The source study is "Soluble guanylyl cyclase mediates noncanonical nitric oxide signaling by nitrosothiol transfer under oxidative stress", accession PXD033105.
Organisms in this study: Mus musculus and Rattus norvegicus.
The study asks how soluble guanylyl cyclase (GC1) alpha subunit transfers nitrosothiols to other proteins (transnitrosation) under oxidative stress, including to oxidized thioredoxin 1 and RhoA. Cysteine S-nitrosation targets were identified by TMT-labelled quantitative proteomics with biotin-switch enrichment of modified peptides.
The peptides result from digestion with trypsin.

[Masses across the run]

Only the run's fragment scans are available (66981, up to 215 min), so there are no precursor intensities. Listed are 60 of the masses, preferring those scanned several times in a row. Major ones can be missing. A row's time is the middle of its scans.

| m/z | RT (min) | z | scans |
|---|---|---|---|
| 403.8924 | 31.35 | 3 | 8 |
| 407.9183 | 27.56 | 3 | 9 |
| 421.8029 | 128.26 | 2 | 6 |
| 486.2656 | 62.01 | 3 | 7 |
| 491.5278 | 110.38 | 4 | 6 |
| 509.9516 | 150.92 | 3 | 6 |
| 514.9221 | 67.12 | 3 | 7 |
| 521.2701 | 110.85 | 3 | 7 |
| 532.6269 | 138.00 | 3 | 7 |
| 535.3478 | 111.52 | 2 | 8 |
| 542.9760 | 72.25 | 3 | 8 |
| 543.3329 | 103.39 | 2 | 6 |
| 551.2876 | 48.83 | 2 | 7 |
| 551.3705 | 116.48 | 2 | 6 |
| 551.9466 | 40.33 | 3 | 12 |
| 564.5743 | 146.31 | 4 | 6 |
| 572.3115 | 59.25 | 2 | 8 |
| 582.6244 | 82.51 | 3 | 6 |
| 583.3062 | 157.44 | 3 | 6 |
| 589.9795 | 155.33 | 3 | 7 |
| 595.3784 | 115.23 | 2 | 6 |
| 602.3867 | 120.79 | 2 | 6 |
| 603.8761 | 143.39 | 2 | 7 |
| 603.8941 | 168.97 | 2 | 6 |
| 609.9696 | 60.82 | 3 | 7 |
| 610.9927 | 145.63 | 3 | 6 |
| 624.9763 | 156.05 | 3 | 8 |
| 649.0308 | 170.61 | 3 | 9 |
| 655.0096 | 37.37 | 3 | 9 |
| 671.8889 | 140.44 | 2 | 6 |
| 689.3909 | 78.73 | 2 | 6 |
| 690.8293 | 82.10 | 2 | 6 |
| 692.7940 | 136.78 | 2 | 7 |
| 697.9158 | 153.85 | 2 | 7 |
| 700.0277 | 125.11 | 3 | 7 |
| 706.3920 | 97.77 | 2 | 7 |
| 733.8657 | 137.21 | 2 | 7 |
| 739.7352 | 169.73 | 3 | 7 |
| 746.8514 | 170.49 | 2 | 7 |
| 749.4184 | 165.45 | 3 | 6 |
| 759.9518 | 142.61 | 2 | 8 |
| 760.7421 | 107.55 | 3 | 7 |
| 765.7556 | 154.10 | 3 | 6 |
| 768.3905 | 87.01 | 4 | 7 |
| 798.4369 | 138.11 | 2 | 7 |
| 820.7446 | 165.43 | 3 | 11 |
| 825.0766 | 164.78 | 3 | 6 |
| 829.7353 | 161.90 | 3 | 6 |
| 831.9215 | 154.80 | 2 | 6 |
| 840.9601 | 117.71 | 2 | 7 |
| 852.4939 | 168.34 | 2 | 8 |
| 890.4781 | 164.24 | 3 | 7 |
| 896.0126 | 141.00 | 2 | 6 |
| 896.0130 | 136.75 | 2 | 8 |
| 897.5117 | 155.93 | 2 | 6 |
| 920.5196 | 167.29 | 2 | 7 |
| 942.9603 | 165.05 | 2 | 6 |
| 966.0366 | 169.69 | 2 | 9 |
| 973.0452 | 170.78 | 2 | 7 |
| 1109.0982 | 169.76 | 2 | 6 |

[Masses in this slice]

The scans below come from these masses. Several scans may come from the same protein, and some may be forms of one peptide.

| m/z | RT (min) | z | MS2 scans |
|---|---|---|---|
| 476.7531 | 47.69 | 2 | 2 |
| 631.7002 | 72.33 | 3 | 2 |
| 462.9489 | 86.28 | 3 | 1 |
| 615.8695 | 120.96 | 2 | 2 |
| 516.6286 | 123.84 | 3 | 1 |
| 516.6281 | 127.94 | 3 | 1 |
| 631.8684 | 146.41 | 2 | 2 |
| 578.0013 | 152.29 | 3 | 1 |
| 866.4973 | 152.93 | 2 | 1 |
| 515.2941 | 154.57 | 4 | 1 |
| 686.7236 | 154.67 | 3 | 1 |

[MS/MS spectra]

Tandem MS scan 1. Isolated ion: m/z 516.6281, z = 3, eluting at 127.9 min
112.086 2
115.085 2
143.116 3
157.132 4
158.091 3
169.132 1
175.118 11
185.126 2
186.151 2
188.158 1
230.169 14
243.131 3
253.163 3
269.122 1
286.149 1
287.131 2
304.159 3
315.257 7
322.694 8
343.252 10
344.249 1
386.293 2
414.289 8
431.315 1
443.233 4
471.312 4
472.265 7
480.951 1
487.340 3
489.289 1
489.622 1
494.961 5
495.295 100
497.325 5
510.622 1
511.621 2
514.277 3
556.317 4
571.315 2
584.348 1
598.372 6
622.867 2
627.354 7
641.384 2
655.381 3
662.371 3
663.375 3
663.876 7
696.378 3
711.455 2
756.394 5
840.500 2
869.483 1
Top hit: [+229.1629]-LATM[+15.9949]LEALRER
Conf.: 0.99
What each peak is: {"imm. R-NH3": 112.086, "y1-NH3": 158.091, "y1": 175.118, "cleaved tag": 230.169, "y2-H2O": 286.149, "y2-NH3": 287.131, "y2": 304.159, "a1": 315.257, "y5++": 322.694, "b1": 343.252, "a2": 386.293, "b2": 414.289, "y3-NH3": 443.233, "a3": 487.340, "prec-CH4SO+++": 495.295, "b3-H2O": 497.325, "prec-H2O+++": 510.622, "y4-NH3": 556.317, "b4-CH4SO": 598.372, "b9++": 622.867, "y5-NH3": 627.354, "b4": 662.371, "b5-CH4SO": 711.455, "y6-NH3": 756.394, "b6-CH4SO": 840.500, "y7-NH3": 869.483}

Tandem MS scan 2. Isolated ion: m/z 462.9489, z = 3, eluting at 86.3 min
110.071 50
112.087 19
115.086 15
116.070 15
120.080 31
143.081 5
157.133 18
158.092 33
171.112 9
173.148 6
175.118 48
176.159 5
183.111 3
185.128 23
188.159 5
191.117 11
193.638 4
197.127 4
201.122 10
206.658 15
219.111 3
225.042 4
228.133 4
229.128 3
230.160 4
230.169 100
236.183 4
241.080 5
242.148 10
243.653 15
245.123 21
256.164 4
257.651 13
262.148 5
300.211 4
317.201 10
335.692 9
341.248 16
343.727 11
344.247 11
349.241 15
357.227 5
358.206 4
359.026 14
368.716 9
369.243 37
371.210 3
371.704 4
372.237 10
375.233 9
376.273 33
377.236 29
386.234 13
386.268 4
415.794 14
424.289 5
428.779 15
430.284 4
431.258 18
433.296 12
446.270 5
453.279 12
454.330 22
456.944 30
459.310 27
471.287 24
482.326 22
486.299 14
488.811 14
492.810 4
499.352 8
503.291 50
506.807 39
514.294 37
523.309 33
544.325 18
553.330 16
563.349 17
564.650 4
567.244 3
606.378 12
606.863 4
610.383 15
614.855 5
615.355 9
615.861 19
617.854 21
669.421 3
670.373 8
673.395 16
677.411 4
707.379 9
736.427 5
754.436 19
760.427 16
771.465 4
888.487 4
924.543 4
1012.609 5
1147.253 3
Top hit: [+229.1629]-RIQSGLGALSR
Conf.: 0.99
What each peak is: {"imm. R-NH3": 112.087, "y1-NH3": 158.092, "y1": 175.118, "b1++": 193.638, "GLG internal": 228.133, "cleaved tag": 230.169, "LGA internal": 242.148, "y2-NH3": 245.123, "y2": 262.148, "y3-NH3": 358.206, "y3": 375.233, "b5++": 386.234, "b1": 386.268, "y4": 446.270, "prec-H2O+++": 456.944, "b7++": 471.287, "b2-NH3": 482.326, "b2": 499.352, "y5": 503.291, "b8++": 506.807, "b9++": 563.349, "b10++": 606.863, "b3-NH3": 610.383, "y7": 673.395, "b5-NH3": 754.436, "y8": 760.427, "b5": 771.465, "y9": 888.487, "b7-NH3": 924.543, "b8": 1012.609}

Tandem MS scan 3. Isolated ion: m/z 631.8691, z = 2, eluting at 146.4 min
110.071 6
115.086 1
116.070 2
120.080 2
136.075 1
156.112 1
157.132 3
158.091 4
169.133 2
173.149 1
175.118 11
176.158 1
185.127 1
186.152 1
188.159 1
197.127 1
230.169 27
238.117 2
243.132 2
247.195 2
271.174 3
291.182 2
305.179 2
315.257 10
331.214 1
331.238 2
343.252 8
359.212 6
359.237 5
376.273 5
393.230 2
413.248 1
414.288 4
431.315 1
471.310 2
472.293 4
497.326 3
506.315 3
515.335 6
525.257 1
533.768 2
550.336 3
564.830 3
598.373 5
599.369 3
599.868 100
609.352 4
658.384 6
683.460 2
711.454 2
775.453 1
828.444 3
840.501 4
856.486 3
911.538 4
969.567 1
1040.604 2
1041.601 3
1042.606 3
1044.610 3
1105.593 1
Against scan 1, the neutral mass is about 285.14 Da lighter. Recurring here: that scan's b1, b2 and y1.
Top hit: [+229.1629]-LATM[+15.9949]LEALR
Conf.: 0.99
What each peak is: {"y1-NH3": 158.091, "y1": 175.118, "cleaved tag": 230.169, "y2-NH3": 271.174, "a1": 315.257, "b1": 343.252, "y3": 359.237, "b2": 414.288, "b3-H2O": 497.326, "b3": 515.335, "b4-CH4SO": 598.373, "prec-CH4SO++": 599.868, "b5-CH4SO": 711.454, "b5": 775.453, "b6-CH4SO": 840.501, "y8-CH4SO": 856.486, "b7-CH4SO": 911.538}

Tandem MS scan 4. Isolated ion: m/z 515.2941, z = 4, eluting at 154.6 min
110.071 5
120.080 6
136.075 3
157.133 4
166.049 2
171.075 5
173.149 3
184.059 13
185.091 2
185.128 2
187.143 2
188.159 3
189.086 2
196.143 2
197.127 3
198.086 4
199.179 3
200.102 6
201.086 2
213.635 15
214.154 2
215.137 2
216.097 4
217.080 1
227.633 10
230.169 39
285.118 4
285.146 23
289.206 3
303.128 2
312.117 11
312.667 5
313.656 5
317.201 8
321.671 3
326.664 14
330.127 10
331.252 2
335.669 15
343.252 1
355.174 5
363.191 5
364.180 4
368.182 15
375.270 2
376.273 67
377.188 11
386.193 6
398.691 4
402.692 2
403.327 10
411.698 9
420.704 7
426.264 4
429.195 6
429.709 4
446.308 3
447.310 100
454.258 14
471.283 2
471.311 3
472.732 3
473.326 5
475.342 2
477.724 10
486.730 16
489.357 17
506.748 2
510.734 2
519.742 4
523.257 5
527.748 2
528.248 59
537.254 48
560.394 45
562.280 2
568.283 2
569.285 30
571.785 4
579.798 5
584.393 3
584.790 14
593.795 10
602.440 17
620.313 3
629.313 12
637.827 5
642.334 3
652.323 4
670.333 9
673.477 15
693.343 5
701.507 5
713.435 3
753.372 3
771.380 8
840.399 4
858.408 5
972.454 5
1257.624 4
Top hit: [+229.1629]-SHDTTSNTLAQLLAK[+229.1629]
Conf.: 0.99
What each peak is: {"imm. H": 110.071, "LA-CO internal": 157.133, "TS-H2O internal": 171.075, "LA internal": 185.128, "TL-CO internal": 187.143, "TS internal": 189.086, "TL-H2O internal": 197.127, "NT-H2O internal": 198.086, "AQ internal": 200.102, "TL internal": 215.137, "NT internal": 216.097, "DT internal": 217.080, "b2++": 227.633, "cleaved tag": 230.169, "TSN-H2O internal": 285.118, "b3++": 285.146, "a1": 289.206, "TSN internal": 303.128, "b1": 317.201, "b4-H2O++": 326.664, "b4++": 335.669, "y1": 376.273, "b5-H2O++": 377.188, "b5++": 386.193, "b6-H2O++": 420.704, "a2": 426.264, "b6++": 429.709, "y2": 447.310, "b2": 454.258, "b7-H2O++": 477.724, "b7++": 486.730, "b8-H2O++": 528.248, "b8++": 537.254, "y3": 560.394, "b3": 569.285, "b9-H2O++": 584.790, "b9++": 593.795, "b10-H2O++": 620.313, "b10++": 629.313, "a4": 642.334, "b4-H2O": 652.323, "b4": 670.333, "y4": 673.477, "b11++": 693.343, "b5-H2O": 753.372, "b5": 771.380, "b6-H2O": 840.399, "b6": 858.408, "b7": 972.454, "b10": 1257.624}

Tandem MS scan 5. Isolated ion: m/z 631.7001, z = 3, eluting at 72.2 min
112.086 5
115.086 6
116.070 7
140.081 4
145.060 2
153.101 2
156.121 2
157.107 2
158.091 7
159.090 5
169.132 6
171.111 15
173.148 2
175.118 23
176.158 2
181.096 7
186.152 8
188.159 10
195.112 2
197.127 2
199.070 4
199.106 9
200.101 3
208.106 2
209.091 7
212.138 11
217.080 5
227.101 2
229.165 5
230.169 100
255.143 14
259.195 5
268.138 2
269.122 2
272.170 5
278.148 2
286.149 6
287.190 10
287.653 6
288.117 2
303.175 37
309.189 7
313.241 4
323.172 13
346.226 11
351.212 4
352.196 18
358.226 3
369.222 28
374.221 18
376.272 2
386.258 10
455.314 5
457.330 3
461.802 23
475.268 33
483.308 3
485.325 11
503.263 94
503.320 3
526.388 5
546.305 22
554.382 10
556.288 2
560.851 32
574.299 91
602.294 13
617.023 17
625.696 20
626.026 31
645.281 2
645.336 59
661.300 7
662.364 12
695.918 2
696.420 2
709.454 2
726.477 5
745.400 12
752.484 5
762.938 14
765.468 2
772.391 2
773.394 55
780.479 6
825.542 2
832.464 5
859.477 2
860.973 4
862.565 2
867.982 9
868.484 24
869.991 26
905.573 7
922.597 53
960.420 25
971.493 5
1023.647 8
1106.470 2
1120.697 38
Top hit: [+229.1629]-GSEAAQPTPVK[+229.1629]PPR
Conf.: 0.99
What each peak is: {"imm. R-NH3": 112.086, "y1-H2O": 157.107, "y1-NH3": 158.091, "PV-CO internal": 169.132, "PT-CO internal": 171.111, "y1": 175.118, "PT-H2O internal": 181.096, "PP internal": 195.112, "PV internal": 197.127, "SE-H2O internal": 199.070, "PT internal": 199.106, "AQ internal": 200.101, "SE internal": 217.080, "cleaved tag": 230.169, "y2-NH3": 255.143, "a1": 259.195, "y2": 272.170, "b1": 287.190, "SEA internal": 288.117, "a2": 346.226, "y3-H2O": 351.212, "y3-NH3": 352.196, "y3": 369.222, "b2": 374.221, "K[+229.1629]P internal": 455.314, "VK[+229.1629] internal": 457.330, "y6++": 461.802, "a3": 475.268, "b3": 503.263, "y7-H2O++": 503.320, "a4": 546.305, "PVK[+229.1629] internal": 554.382, "b4-H2O": 556.288, "y8++": 560.851, "b4": 574.299, "prec-H2O+++": 625.696, "prec-NH3+++": 626.026, "b5": 645.336, "y11++": 695.918, "y11++ iso1": 696.420, "y4-NH3": 709.454, "y4": 726.477, "a6": 745.400, "PTPVK[+229.1629] internal": 752.484, "b11++": 762.938, "b6": 773.394, "y5": 825.542, "y6-NH3": 905.573, "y6": 922.597, "b8": 971.493, "y7": 1023.647, "y8": 1120.697}

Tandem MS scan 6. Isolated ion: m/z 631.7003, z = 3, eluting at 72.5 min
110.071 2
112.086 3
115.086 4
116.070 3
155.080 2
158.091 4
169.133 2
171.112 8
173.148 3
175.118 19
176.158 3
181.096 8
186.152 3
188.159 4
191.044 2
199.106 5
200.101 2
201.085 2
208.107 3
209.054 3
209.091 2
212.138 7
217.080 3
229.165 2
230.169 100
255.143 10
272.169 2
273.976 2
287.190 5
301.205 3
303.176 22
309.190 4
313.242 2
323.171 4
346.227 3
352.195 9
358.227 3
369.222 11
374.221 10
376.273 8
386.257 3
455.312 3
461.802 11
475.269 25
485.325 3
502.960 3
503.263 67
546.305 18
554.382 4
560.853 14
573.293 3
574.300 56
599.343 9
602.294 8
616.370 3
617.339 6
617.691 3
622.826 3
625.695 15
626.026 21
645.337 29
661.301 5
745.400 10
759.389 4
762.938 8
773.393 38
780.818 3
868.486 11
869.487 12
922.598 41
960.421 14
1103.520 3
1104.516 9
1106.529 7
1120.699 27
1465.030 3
The same precursor as scan 5 and at about the same time. Recurring here: that scan's b11++, y1, y2, y3, y6, y6++, y8 and y8++.
Top hit: [+229.1629]-GSEAAQPTPVK[+229.1629]PPR
Conf.: 0.99
What each peak is: {"imm. R-NH3": 112.086, "y1-NH3": 158.091, "PT-CO internal": 171.112, "y1": 175.118, "PT-H2O internal": 181.096, "PT internal": 199.106, "AQ internal": 200.101, "EA internal": 201.085, "SE internal": 217.080, "cleaved tag": 230.169, "y2-NH3": 255.143, "y2": 272.169, "b1": 287.190, "a2": 346.227, "y3-NH3": 352.195, "y3": 369.222, "b2": 374.221, "K[+229.1629]P internal": 455.312, "y6++": 461.802, "a3": 475.269, "b3": 503.263, "a4": 546.305, "PVK[+229.1629] internal": 554.382, "y8++": 560.853, "b4": 574.300, "y9-NH3++": 616.370, "a5": 617.339, "prec-H2O+++": 625.695, "prec-NH3+++": 626.026, "b5": 645.337, "a6": 745.400, "b11++": 762.938, "b6": 773.393, "y6": 922.598, "y8": 1120.699}

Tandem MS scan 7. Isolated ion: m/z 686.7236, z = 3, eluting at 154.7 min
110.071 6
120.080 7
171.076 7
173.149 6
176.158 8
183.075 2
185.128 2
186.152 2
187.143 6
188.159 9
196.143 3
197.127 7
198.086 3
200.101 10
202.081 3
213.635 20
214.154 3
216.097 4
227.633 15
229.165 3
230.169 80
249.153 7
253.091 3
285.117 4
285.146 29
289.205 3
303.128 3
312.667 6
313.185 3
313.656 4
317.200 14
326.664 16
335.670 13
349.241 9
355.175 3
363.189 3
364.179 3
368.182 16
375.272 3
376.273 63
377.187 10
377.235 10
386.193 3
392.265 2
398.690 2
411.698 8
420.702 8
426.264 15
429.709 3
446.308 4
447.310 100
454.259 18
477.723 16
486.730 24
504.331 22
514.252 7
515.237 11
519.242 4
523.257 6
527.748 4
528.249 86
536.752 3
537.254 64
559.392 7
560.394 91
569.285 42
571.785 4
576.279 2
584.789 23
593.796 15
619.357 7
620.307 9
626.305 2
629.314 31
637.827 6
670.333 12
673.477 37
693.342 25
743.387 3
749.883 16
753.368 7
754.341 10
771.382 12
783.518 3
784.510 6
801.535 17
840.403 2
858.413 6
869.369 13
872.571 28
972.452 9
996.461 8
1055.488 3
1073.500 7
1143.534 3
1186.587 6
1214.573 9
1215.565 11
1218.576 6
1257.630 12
The same neutral mass as scan 4, in a different charge state and at about the same time. The peaks in common include that scan's b9++, b10, b10++, b11++, y1, y2, y3 and y4.
Top hit: [+229.1629]-SHDTTSNTLAQLLAK[+229.1629]
Conf.: 0.99
What each peak is: {"imm. H": 110.071, "LA internal": 185.128, "NT-H2O internal": 198.086, "AQ internal": 200.101, "SN internal": 202.081, "NT internal": 216.097, "b2++": 227.633, "cleaved tag": 230.169, "HD internal": 253.091, "TSN-H2O internal": 285.117, "b3++": 285.146, "a1": 289.205, "TSN internal": 303.128, "LAQ internal": 313.185, "b1": 317.200, "b4-H2O++": 326.664, "b4++": 335.670, "y1": 376.273, "b5-H2O++": 377.187, "b5++": 386.193, "b6-H2O++": 420.702, "a2": 426.264, "b6++": 429.709, "y2": 447.310, "b2": 454.259, "b7-H2O++": 477.723, "b7++": 486.730, "b8-H2O++": 528.249, "b8++": 537.254, "y3": 560.394, "b3": 569.285, "b9-H2O++": 584.789, "b9++": 593.796, "b10-H2O++": 620.307, "b10++": 629.314, "b4": 670.333, "y4": 673.477, "b11++": 693.342, "a5": 743.387, "b12++": 749.883, "b5-H2O": 753.368, "b5": 771.382, "y5-NH3": 784.510, "y5": 801.535, "b6-H2O": 840.403, "b6": 858.413, "y6": 872.571, "b7": 972.452, "b8-H2O": 1055.488, "b8": 1073.500, "b9": 1186.587, "b10": 1257.630}

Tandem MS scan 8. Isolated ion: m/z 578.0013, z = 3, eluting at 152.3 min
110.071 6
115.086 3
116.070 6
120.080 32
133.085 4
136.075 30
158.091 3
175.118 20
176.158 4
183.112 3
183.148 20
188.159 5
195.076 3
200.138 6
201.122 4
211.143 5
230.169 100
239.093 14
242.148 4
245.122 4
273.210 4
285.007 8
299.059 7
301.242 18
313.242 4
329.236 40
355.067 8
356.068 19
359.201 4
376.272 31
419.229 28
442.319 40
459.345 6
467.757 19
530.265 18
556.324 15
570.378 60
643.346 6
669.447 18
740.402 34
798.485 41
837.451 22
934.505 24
Top hit: [+229.1629]-VLQVEPPPLGNPSR
Conf.: 0.99
What each peak is: {"y1-NH3": 158.091, "y1": 175.118, "PL-CO internal": 183.148, "PL internal": 211.143, "cleaved tag": 230.169, "LQ internal": 242.148, "y2-NH3": 245.122, "a1": 301.242, "b1": 329.236, "y3": 359.201, "y8++": 419.229, "b2": 442.319, "y9++": 467.757, "y5": 530.265, "b3": 570.378, "y6": 643.346, "b4": 669.447, "y7": 740.402, "b5": 798.485, "y8": 837.451, "y9": 934.505}

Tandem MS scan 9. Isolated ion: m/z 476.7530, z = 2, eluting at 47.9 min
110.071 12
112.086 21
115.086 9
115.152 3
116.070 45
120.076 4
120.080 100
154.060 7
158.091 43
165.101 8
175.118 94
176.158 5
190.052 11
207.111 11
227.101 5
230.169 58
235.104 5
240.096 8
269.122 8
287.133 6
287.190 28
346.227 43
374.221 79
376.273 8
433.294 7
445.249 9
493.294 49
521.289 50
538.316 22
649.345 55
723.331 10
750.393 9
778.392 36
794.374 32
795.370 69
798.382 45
Top hit: unknown

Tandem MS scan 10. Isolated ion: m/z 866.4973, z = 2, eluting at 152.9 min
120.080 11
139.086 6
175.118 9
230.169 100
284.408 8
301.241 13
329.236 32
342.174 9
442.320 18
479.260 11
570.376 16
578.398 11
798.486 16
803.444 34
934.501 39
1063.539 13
The same neutral mass as scan 8, at another charge. The peaks in common include scan 8's b1, b2, b3, b5, y1 and y9.
Top hit: [+229.1629]-VLQVEPPPLGNPSR
Conf.: 0.90
What each peak is: {"y1": 175.118, "cleaved tag": 230.169, "a1": 301.241, "b1": 329.236, "y3-NH3": 342.174, "b2": 442.320, "PPLGN internal": 479.260, "b3": 570.376, "b5": 798.486, "y9": 934.501, "y10": 1063.539}

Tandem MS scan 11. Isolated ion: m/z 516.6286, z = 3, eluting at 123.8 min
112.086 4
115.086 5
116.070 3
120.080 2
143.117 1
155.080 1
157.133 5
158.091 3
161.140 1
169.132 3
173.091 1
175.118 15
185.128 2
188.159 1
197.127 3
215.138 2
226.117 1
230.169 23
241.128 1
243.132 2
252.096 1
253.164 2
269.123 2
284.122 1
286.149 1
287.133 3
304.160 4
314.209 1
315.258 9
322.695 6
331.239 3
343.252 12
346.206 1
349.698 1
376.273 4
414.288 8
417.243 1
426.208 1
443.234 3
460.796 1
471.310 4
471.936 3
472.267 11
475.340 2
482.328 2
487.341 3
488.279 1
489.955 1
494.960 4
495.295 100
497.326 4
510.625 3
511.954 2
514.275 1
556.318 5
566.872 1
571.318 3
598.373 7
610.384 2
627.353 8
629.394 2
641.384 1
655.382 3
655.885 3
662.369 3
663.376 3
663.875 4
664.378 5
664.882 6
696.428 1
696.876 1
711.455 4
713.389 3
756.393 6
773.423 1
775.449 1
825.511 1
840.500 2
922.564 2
Same precursor as scan 1, but 4 min earlier. Shared peaks include scan 1's b1, b2, b4, y1, y2 and y5++.
Top hit: [+229.1629]-LATM[+15.9949]LEALRER
Conf.: 0.99
What each peak is: {"imm. R-NH3": 112.086, "y1-NH3": 158.091, "y1": 175.118, "cleaved tag": 230.169, "y2-H2O": 286.149, "y2-NH3": 287.133, "y2": 304.160, "a1": 315.258, "y5++": 322.695, "b1": 343.252, "b2": 414.288, "y3-NH3": 443.234, "a3": 487.341, "prec-CH4SO+++": 495.295, "b3-H2O": 497.326, "prec-H2O+++": 510.625, "y4-NH3": 556.318, "b4-CH4SO": 598.373, "y5-NH3": 627.353, "b4": 662.369, "b5-CH4SO": 711.455, "y6-NH3": 756.393, "y6": 773.423, "b5": 775.449, "b6-CH4SO": 840.500}

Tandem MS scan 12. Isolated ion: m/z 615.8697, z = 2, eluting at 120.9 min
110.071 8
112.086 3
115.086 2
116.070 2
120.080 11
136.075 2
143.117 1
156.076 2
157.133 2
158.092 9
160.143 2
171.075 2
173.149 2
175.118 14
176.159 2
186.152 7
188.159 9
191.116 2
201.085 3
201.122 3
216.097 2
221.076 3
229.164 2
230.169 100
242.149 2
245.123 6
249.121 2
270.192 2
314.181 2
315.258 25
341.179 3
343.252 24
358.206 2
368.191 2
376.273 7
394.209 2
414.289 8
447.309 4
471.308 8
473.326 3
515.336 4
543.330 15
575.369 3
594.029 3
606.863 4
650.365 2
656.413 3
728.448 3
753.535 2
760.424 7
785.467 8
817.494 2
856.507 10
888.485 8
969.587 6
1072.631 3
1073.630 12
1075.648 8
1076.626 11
Against scan 2, this peptide measures about 156.10 Da lighter. Shared peaks include that scan's y1, y8 and y9. Moved by the same mass: that scan's b2 to 343.252 (b1 here), b8 to 856.507 (b7 here).
Top hit: [+229.1629]-IQSGLGALSR
Conf.: 0.99
What each peak is: {"imm. R-NH3": 112.086, "y1-NH3": 158.092, "y1": 175.118, "cleaved tag": 230.169, "LGA internal": 242.149, "y2-NH3": 245.123, "a1": 315.258, "b1": 343.252, "y3-NH3": 358.206, "b2": 471.308, "prec-H2O++": 606.863, "b5": 728.448, "y8": 760.424, "b6": 785.467, "b7": 856.507, "y9": 888.485, "b8": 969.587}

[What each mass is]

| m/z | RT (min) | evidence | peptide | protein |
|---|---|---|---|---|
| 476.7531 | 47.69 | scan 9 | unassigned | - |
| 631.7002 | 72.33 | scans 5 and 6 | [+229.1629]-GSEAAQPTPVK[+229.1629]PPR | Cavin3 |
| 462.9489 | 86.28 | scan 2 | [+229.1629]-RIQSGLGALSR | Cavin3 |
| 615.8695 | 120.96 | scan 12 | [+229.1629]-IQSGLGALSR | Cavin3 |
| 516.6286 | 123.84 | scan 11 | [+229.1629]-LATM[+15.9949]LEALRER | Cavin3 |
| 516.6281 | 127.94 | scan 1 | [+229.1629]-LATM[+15.9949]LEALRER | Cavin3 |
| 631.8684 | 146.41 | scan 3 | [+229.1629]-LATM[+15.9949]LEALR | Cavin3 |
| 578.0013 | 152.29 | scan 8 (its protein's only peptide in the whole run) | [+229.1629]-VLQVEPPPLGNPSR | Ctu1 (rests on one peptide) |
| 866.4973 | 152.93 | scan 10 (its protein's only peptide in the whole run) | [+229.1629]-VLQVEPPPLGNPSR | Ctu1 (rests on one peptide) |
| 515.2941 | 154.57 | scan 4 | [+229.1629]-SHDTTSNTLAQLLAK[+229.1629] | Cavin3 |
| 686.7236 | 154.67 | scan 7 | [+229.1629]-SHDTTSNTLAQLLAK[+229.1629] | Cavin3 |

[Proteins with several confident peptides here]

- Scans 1, 2, 3, 4, 5, 6, 7, 11 and 12: 6 peptides of Caveolae-associated protein 3 (Cavin3, Q9Z1H9, Rattus norvegicus). These scans cover residues 32-42, 59-84 and 198-211 of its 263 residues.